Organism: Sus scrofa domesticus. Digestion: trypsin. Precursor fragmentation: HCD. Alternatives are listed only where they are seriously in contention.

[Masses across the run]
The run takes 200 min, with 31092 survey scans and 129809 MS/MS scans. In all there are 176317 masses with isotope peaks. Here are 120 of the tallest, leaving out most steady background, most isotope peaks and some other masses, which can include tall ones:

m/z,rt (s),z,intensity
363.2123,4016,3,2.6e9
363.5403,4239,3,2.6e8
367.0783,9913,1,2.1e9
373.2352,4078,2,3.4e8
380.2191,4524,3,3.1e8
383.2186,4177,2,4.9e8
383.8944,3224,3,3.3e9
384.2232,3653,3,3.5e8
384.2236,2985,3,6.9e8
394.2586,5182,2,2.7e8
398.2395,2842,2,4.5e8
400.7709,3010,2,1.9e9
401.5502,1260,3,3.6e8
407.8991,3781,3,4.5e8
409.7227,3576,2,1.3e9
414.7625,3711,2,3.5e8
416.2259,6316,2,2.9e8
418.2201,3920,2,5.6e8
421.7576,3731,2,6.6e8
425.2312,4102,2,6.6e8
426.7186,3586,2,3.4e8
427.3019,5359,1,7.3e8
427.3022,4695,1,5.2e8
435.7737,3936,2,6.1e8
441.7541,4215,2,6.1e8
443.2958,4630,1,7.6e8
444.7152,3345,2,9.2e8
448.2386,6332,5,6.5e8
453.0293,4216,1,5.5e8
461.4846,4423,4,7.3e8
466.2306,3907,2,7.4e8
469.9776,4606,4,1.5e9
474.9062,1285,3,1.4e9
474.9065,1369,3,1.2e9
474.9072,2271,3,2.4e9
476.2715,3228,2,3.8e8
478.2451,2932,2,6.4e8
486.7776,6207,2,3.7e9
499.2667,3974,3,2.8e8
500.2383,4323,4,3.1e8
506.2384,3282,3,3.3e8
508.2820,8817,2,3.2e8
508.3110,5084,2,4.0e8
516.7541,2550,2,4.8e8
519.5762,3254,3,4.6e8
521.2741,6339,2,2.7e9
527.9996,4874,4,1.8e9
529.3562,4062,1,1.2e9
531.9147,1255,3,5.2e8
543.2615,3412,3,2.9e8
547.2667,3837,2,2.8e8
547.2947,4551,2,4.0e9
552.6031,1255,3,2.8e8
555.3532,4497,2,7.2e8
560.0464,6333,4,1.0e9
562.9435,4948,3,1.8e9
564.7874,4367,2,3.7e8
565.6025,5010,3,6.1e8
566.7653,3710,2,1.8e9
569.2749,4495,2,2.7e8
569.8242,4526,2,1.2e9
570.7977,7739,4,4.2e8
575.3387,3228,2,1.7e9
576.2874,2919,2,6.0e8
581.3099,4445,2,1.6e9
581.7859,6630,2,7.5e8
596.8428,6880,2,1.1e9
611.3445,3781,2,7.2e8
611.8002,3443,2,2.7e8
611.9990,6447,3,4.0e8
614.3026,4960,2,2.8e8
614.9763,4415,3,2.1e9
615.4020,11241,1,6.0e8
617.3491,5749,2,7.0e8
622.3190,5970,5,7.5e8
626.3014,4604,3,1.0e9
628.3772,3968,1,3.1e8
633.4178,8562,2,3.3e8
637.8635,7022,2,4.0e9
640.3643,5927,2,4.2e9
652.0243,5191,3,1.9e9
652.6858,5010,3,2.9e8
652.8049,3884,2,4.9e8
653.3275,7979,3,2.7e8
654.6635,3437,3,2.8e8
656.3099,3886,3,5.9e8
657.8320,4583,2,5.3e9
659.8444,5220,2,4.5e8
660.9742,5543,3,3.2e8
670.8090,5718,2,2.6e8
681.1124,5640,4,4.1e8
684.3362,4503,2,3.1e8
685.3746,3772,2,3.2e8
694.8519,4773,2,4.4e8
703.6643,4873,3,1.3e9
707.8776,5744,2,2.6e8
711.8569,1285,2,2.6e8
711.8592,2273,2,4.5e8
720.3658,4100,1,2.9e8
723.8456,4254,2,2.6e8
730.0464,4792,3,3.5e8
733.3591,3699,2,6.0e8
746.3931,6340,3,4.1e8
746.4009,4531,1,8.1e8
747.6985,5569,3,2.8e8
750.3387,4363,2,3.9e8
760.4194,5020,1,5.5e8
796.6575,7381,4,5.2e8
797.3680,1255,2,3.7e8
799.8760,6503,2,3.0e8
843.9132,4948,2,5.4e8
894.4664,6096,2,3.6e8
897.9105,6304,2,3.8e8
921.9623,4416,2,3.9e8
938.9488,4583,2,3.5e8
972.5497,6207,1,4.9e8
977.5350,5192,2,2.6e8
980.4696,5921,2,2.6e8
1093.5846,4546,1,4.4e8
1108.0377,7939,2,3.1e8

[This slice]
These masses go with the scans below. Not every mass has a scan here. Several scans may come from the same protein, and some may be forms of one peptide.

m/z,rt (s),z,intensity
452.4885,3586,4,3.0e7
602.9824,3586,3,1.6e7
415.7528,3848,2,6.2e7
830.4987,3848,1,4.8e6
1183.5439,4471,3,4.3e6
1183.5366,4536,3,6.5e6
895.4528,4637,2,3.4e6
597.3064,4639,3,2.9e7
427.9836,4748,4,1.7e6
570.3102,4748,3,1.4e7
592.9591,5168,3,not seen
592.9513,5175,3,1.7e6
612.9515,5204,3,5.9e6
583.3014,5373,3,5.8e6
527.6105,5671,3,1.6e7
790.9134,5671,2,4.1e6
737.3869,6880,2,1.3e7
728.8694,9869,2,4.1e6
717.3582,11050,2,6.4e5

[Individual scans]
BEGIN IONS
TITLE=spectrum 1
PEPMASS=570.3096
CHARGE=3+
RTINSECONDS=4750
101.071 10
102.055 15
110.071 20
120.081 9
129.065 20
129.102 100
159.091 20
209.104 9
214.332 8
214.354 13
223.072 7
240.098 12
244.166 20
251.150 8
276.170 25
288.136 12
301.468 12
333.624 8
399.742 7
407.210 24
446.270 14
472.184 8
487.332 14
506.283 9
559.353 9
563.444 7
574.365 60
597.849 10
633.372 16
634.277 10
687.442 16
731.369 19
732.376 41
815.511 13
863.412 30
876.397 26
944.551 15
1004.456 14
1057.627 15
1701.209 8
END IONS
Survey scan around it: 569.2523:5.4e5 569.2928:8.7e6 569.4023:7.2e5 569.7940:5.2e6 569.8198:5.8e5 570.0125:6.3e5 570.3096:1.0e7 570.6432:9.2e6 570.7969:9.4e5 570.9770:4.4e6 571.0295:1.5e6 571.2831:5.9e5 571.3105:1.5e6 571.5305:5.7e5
Possible sequences:
1. EQWAHLEQLSAIRK (secure)
Ion assignments:
487.332,y4
244.166,y4^2
574.365,y5
687.442,y6
815.511,y7
944.551,y8
1057.627,y9
597.849,y10^2
633.372,y11^2
129.102,y1-H2O
399.742,y7-NH3^2
240.098,b2-H2O
634.277,b5-H2O
876.397,b7-H2O
1004.456,b8-H2O
102.055,a1
209.104,int. AH
251.150,int. HL
101.071,immonium Q
110.071,immonium H
159.091,immonium W

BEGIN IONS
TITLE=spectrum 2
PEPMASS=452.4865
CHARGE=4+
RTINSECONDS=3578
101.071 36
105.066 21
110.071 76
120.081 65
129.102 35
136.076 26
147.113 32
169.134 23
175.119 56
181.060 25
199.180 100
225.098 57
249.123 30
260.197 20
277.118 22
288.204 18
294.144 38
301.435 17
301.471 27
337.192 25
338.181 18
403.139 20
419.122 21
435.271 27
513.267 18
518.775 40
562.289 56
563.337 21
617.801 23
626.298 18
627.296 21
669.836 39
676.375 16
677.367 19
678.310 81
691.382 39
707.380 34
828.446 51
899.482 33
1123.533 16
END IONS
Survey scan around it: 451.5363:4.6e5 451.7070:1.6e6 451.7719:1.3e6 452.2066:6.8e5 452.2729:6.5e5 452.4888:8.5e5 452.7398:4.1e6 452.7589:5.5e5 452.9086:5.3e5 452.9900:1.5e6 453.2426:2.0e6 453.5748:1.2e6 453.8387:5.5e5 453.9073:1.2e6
Possible sequences:
1. QNLLSQSHAHQQFLR (probable)
Ion assignments:
175.119,y1
288.204,y2
435.271,y3
691.382,y5
828.446,y6
899.482,y7
518.775,y8^2
562.289,y9^2
669.836,y11^2
617.801,y10-NH3^2
225.098,b2-H2O
338.181,b3-H2O
101.071,a1
110.071,immonium H
120.081,immonium F

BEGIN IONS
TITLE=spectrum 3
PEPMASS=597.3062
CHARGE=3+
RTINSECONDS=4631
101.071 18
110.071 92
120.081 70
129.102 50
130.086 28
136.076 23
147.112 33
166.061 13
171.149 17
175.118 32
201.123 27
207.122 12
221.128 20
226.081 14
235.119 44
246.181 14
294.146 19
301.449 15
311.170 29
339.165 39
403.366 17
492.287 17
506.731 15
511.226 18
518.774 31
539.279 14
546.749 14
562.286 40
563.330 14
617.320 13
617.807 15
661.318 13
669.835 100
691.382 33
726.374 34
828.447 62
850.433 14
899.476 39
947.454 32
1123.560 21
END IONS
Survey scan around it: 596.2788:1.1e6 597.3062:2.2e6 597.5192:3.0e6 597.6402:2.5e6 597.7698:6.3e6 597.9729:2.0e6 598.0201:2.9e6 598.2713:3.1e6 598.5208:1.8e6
Relative to scan 2, the neutral mass is about 17.02 Da lighter. The peaks in common include that scan's y1, y5, y6, y7, y8^2, y9^2 and y11^2.
Possible sequences:
1. (pyro)-QNLLSQSHAHQQFLR (secure)
Ion assignments:
175.118,y1
563.330,y4
691.382,y5
828.447,y6
899.476,y7
518.774,y8^2
1123.560,y9
562.286,y9^2
669.835,y11^2
726.374,y12^2
226.081,b2
339.165,b3
539.279,b5
617.320,y10-H2O^2
617.807,y10-NH3^2
661.318,y11-NH3^2
311.170,a3
201.123,int. LS
101.071,immonium Q
110.071,immonium H
120.081,immonium F

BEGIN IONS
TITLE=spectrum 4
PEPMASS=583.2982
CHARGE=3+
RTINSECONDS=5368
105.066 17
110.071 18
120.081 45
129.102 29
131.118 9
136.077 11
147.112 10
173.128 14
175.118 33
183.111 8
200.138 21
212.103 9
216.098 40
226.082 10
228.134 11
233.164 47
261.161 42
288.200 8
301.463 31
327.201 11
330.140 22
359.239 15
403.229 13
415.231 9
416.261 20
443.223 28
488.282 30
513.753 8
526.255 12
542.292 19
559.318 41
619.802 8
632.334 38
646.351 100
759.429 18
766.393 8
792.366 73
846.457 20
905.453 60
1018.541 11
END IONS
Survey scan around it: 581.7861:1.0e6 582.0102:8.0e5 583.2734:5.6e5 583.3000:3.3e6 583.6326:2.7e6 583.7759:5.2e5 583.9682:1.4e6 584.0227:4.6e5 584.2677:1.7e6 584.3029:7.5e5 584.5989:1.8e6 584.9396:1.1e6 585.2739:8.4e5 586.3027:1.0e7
Possible sequences:
1. SQNIVADSSSLSAEAIR (secure)
Ion assignments:
175.118,y1
288.200,y2
359.239,y3
488.282,y4
559.318,y5
646.351,y6
759.429,y7
846.457,y8
216.098,b2
330.140,b3
443.223,b4
542.292,b5
415.231,a4
327.201,int. NIV

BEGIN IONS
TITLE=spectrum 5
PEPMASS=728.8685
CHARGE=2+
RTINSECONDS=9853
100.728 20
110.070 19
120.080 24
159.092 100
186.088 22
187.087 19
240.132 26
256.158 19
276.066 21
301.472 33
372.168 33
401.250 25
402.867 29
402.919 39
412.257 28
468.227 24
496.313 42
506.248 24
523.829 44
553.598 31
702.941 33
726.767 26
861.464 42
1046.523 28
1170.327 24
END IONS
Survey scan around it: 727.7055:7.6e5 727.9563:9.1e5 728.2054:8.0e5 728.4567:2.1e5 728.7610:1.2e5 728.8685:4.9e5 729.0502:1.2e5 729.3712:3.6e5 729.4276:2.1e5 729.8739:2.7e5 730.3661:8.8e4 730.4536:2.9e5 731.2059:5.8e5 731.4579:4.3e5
Possible sequences:
1. (pyro)-QLWGQLIEETEK (probable)
Ion assignments:
506.248,y4
861.464,y7
1046.523,y9
468.227,b4
372.168,int. WGQ
412.257,int. GQLI
159.092,immonium W

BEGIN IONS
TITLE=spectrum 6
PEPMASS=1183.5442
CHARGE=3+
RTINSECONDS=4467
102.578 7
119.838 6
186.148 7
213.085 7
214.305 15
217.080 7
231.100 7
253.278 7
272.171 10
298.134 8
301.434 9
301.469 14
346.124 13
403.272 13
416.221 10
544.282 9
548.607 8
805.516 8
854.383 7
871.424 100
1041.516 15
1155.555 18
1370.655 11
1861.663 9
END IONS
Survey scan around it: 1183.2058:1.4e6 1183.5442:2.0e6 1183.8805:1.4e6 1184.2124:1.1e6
Possible sequences:
1. VSEETESQQQWDTSKGEQVSQNGLPTEQGSPR isolated at M+2 (uncertain)
Ion assignments:
272.171,y2
416.221,y4
544.282,y5
871.424,y8
1041.516,y10
1155.555,y11
1370.655,y13
854.383,y8-NH3
298.134,b3-H2O
217.080,int. SE
346.124,int. SEE

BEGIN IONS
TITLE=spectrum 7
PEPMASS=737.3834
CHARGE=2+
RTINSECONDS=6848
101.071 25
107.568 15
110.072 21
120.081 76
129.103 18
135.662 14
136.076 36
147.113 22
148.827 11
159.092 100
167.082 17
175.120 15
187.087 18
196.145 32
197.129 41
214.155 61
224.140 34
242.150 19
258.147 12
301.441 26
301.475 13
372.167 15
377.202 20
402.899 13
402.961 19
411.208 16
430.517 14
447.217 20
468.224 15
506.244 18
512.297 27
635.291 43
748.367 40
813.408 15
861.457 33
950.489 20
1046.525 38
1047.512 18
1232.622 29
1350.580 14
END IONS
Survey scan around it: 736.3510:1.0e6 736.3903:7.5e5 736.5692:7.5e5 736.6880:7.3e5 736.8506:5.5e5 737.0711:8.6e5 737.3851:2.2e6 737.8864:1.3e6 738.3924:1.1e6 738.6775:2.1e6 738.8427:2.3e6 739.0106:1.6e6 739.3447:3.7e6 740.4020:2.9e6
Compared with scan 5, this peptide measures about 17.03 Da heavier. Recurring here: that scan's y4, y7 and y9.
Possible sequences:
1. QLWGQLIEETEK (secure)
Ion assignments:
147.113,y1
377.202,y3
506.244,y4
635.291,y5
748.367,y6
861.457,y7
1046.525,y9
1232.622,y10
242.150,b2
129.103,y1-H2O
258.147,y2-H2O
224.140,b2-H2O
411.208,b3-NH3
468.224,b4-NH3
101.071,a1
214.155,a2
372.167,int. WGQ
159.092,immonium W

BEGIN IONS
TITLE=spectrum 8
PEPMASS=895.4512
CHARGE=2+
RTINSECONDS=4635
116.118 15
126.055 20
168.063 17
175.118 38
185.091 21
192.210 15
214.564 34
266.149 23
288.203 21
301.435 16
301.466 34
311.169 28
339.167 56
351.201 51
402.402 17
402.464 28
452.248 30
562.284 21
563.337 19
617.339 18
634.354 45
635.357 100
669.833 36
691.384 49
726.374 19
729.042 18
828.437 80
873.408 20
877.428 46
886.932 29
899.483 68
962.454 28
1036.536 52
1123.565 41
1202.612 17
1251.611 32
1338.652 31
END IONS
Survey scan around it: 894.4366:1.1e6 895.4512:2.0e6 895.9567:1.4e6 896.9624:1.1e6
Same neutral mass as scan 3, in a different charge state and at about the same time. Shared peaks include scan 3's y4, y5, y6, y7, y9, y9^2, y11^2 and y12^2.
Possible sequences:
1. (pyro)-QNLLSQSHAHQQFLR (probable)
Ion assignments:
175.118,y1
288.203,y2
563.337,y4
691.384,y5
828.437,y6
899.483,y7
1036.536,y8
1123.565,y9
562.284,y9^2
1251.611,y10
1338.652,y11
669.833,y11^2
726.374,y12^2
339.167,b3
452.248,b4
962.454,b9
873.408,b8-H2O
311.169,a3
886.932,parent-NH3^2

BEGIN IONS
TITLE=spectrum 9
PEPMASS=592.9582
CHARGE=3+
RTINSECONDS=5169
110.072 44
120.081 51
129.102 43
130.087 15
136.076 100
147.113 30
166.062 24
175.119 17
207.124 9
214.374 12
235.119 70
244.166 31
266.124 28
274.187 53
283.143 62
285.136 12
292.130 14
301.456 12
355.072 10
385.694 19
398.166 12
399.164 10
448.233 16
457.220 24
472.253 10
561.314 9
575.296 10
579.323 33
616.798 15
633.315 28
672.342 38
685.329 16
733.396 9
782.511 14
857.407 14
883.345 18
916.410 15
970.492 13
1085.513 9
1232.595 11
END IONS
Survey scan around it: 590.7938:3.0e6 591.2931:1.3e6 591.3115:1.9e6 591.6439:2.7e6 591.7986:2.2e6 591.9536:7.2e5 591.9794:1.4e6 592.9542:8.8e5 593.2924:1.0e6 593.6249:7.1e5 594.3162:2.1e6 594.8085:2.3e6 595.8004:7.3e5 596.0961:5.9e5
Possible sequences:
1. HQVTLPGQDEPWDVR (secure)
Ion assignments:
175.119,y1
274.187,y2
575.296,y4
672.342,y5
916.410,y7
266.124,b2
579.323,b5
733.396,b7
448.233,b4-H2O
561.314,b5-H2O
398.166,int. PGQD
399.164,int. PWD
110.072,immonium H

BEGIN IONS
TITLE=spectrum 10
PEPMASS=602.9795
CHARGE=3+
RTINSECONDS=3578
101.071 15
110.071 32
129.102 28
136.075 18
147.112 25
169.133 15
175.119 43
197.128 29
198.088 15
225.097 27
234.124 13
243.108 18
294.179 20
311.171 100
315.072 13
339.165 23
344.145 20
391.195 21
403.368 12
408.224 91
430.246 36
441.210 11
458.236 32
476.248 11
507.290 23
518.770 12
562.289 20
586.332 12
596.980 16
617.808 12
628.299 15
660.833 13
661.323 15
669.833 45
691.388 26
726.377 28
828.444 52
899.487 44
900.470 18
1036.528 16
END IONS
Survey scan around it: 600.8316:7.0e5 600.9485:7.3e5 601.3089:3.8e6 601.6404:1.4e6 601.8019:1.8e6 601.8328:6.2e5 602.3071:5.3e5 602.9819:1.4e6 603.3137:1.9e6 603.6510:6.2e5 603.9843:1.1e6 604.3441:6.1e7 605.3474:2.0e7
The same neutral mass as scan 2, at another charge and at about the same time. The peaks in common include scan 2's y1, y5, y6, y7, y8^2, y9^2 and y11^2.
Possible sequences:
1. QNLLSQSHAHQQFLR (probable)
Ion assignments:
175.119,y1
691.388,y5
828.444,y6
899.487,y7
1036.528,y8
518.770,y8^2
562.289,y9^2
669.833,y11^2
726.377,y12^2
243.108,b2
617.808,y10-NH3^2
660.833,y11-H2O^2
661.323,y11-NH3^2
225.097,b2-H2O
339.165,b3-NH3
101.071,a1
596.980,parent-H2O^3
110.071,immonium H

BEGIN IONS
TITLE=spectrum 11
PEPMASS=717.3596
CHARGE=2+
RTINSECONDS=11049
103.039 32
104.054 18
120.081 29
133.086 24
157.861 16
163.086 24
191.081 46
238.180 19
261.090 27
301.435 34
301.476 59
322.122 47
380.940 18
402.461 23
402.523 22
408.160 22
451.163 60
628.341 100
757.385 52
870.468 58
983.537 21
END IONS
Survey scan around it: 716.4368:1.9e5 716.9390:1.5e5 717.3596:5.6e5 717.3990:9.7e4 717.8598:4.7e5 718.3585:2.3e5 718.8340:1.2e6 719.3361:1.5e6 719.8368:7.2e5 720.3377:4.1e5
Possible sequences:
1. (carb)-FMELLEPLNER (probable)
Ion assignments:
628.341,y5
757.385,y6
870.468,y7
191.081,b1
322.122,b2
451.163,b3
163.086,a1
261.090,int. ME
104.054,immonium M
120.081,immonium F

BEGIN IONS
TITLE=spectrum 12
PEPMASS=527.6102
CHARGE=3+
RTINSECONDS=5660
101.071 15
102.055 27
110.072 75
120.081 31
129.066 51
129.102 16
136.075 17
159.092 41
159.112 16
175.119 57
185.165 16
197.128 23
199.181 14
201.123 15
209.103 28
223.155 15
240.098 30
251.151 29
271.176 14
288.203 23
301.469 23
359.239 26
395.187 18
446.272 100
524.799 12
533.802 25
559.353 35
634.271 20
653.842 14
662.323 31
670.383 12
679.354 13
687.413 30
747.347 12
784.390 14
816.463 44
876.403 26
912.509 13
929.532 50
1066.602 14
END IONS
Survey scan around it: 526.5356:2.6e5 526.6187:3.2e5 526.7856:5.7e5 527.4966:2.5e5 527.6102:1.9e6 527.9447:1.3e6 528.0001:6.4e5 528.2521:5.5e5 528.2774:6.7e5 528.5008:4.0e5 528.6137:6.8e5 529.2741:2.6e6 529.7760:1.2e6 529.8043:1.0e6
Against scan 1, the neutral mass is about 128.10 Da lighter. Moved by the same mass: scan 1's y4 to 359.239 (y3 here), y5 to 446.272 (y4 here), y6 to 559.353 (y5 here), y7 to 687.413 (y6 here), y8 to 816.463 (y7 here).
Possible sequences:
1. EQWAHLEQLSAIR (secure)
Ion assignments:
175.119,y1
288.203,y2
359.239,y3
446.272,y4
559.353,y5
687.413,y6
816.463,y7
929.532,y8
1066.602,y9
533.802,y9^2
271.176,y2-NH3
670.383,y6-NH3
912.509,y8-NH3
524.799,y9-H2O^2
653.842,y11-NH3^2
240.098,b2-H2O
634.271,b5-H2O
876.403,b7-H2O
102.055,a1
201.123,int. LS
209.103,int. AH
223.155,int. HL-CO
251.151,int. HL
101.071,immonium Q
110.072,immonium H
159.092,immonium W

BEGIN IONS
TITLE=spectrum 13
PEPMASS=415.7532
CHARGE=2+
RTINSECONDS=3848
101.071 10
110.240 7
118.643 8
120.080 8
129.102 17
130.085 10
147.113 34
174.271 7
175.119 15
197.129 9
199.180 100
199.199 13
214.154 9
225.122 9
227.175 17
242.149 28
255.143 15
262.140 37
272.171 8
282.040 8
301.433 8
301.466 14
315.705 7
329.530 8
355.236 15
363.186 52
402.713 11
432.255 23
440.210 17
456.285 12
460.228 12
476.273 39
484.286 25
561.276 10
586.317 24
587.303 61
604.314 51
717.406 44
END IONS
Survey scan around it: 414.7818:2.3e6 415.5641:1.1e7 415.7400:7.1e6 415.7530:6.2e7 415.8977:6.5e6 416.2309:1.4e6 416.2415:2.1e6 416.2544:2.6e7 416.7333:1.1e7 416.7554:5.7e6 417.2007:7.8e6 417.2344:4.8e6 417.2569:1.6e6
Possible sequences:
1. LLQLTDK (secure)
Ion assignments:
147.113,y1
262.140,y2
363.186,y3
476.273,y4
717.406,y6
227.175,b2
355.236,b3
129.102,y1-H2O
130.085,y1-NH3
586.317,y5-H2O
587.303,y5-NH3
199.180,a2
214.154,int. LQ-CO
242.149,int. LQ
456.285,int. LQLT
101.071,immonium Q

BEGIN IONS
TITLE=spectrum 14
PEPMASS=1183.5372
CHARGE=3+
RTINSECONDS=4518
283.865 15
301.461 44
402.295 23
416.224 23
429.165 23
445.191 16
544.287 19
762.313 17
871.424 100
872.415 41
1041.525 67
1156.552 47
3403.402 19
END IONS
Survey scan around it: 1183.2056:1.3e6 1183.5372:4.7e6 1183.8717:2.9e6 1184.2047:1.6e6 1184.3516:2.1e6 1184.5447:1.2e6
Possible sequences:
1. VSEETESQQQWDTSKGEQVSQN(deam)GLPTEQGSPR isolated at M+1 (uncertain)
Ion assignments:
416.224,y4
544.287,y5
871.424,y8
1041.525,y10
1156.552,y11
445.191,b4
762.313,b7

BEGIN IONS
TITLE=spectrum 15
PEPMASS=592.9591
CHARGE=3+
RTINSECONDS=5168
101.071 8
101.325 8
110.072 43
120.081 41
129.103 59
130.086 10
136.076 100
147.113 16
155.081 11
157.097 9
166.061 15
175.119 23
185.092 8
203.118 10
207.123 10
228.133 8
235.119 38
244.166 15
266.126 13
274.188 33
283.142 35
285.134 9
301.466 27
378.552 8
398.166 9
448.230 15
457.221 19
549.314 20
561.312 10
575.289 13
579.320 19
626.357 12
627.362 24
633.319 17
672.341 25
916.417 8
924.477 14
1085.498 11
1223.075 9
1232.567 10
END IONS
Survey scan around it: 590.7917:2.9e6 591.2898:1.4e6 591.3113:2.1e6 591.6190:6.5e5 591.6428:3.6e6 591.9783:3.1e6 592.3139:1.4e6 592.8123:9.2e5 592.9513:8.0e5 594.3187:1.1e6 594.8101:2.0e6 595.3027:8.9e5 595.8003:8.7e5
The same precursor as scan 9 and at about the same time. Shared peaks include scan 9's b2, b5, y1, y2, y4, y5 and y7.
Possible sequences:
1. HQVTLPGQDEPWDVR (secure)
Ion assignments:
175.119,y1
274.188,y2
575.289,y4
672.341,y5
916.417,y7
266.126,b2
579.320,b5
448.230,b4-H2O
561.312,b5-H2O
398.166,int. PGQD
101.071,immonium Q
110.072,immonium H

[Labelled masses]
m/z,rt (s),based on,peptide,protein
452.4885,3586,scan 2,QNLLSQSHAHQQFLR,Spectrin beta chain (A0A480YNX2)
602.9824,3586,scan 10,QNLLSQSHAHQQFLR,Spectrin beta chain (A0A480YNX2)
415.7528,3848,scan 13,LLQLTDK,Spectrin beta chain (A0A480YNX2)
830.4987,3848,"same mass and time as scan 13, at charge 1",LLQLTDK,Spectrin beta chain (A0A480YNX2)
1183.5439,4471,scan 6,VSEETESQQQWDTSKGEQVSQNGLPTEQGSPR isolated at M+2 (uncertain),"Spectrin beta chain (A0A480YNX2), if the peptide is right"
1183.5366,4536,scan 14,VSEETESQQQWDTSKGEQVSQN(deam)GLPTEQGSPR isolated at M+1 (uncertain),"Spectrin beta chain (A0A480YNX2), if the peptide is right"
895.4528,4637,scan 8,(pyro)-QNLLSQSHAHQQFLR,Spectrin beta chain (A0A480YNX2)
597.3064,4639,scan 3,(pyro)-QNLLSQSHAHQQFLR,Spectrin beta chain (A0A480YNX2)
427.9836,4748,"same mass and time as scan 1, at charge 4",EQWAHLEQLSAIRK,Spectrin beta chain (A0A480YNX2)
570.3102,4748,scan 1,EQWAHLEQLSAIRK,Spectrin beta chain (A0A480YNX2)
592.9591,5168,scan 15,HQVTLPGQDEPWDVR,URM1
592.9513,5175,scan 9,HQVTLPGQDEPWDVR,URM1
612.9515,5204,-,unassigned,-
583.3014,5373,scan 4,SQNIVADSSSLSAEAIR,Spectrin beta chain (A0A480YNX2)
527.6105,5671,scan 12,EQWAHLEQLSAIR,Spectrin beta chain (A0A480YNX2)
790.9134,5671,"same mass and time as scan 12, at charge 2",EQWAHLEQLSAIR,Spectrin beta chain (A0A480YNX2)
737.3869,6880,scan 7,QLWGQLIEETEK,Spectrin beta chain (A0A480YNX2)
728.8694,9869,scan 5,(pyro)-QLWGQLIEETEK,Spectrin beta chain (A0A480YNX2)
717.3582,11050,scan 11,(carb)-FMELLEPLNER,Spectrin beta chain (A0A480YNX2)

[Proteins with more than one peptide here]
- Scans 1, 2, 3, 4, 5, 7, 8, 10, 11, 12 and 13: 7 peptides of Spectrin beta chain (A0A480YNX2). These scans cover residues 733-746, 1171-1185, 1476-1486, 1557-1573, 1581-1592 and 2001-2007 of its 2373 residues. Scans 6 and 14 may belong here too.